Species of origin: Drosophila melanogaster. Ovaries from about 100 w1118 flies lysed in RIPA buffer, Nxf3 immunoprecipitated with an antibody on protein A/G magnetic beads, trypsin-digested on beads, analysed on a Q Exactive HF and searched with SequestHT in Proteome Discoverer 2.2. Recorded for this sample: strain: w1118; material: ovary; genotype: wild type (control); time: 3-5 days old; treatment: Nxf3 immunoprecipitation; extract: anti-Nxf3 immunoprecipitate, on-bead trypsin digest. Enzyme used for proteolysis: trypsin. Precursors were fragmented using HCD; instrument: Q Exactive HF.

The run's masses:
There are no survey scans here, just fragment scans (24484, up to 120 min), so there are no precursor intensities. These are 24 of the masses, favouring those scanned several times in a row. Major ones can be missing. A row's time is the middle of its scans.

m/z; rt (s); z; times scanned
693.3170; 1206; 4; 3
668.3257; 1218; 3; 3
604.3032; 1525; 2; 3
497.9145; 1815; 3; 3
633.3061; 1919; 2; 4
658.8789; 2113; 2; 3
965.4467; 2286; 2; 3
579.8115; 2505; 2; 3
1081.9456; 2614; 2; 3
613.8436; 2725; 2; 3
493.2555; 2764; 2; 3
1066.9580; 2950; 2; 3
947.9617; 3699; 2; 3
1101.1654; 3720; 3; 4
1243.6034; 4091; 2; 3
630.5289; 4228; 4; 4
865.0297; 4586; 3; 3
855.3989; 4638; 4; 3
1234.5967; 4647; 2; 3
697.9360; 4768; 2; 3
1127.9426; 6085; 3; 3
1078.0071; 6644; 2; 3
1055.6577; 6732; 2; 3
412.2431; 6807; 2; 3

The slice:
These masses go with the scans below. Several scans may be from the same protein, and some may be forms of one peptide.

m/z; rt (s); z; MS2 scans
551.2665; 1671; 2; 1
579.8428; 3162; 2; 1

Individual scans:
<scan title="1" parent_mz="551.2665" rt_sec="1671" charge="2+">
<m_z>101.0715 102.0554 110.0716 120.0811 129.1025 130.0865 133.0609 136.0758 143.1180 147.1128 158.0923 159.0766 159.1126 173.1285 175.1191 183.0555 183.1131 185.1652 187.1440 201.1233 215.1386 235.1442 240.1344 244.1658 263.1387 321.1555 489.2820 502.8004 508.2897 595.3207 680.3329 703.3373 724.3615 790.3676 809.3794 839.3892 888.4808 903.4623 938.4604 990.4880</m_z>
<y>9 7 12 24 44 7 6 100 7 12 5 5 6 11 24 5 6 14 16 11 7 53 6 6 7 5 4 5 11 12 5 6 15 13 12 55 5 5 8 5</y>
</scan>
Fragment annotation: immonium E 102.0554, immonium Y 136.0758, y1-NH3 158.0923, int(SA) 159.0766, y1 175.1191, a2 235.1442, b2 263.1387, y2-NH3 321.1555, y4 508.2897, y5 595.3207, y6 724.3615, y7 839.3892, y8 938.4604
Best candidate: YVDESAVYR
Confidence: firm, 99%

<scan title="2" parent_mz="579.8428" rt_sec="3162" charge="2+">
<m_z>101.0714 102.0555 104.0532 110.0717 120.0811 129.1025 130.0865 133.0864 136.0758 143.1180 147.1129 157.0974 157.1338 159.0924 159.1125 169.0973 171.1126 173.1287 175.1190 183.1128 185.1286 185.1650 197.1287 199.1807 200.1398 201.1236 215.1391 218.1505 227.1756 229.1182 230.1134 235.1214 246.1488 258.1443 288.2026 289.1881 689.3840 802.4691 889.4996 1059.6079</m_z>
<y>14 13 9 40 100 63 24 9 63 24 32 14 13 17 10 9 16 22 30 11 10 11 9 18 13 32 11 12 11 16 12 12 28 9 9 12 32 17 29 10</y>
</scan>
Fragment annotation: a2 129.1025, y1-NH3 130.0865, y1 147.1129, b2 157.0974, y2-H2O 200.1398, y2-NH3 201.1236, y2 218.1505, int(GLS) 258.1443, y3 289.1881, y7 689.3840, y8 802.4691, y9 889.4996, y11 1059.6079
Best candidate: VGLSLTDALAAK
Confidence: firm, 99%

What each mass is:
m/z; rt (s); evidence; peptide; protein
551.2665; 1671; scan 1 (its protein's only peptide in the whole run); YVDESAVYR; MED14 (rests on one peptide)
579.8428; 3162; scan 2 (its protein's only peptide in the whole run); VGLSLTDALAAK; Setd3 (rests on one peptide)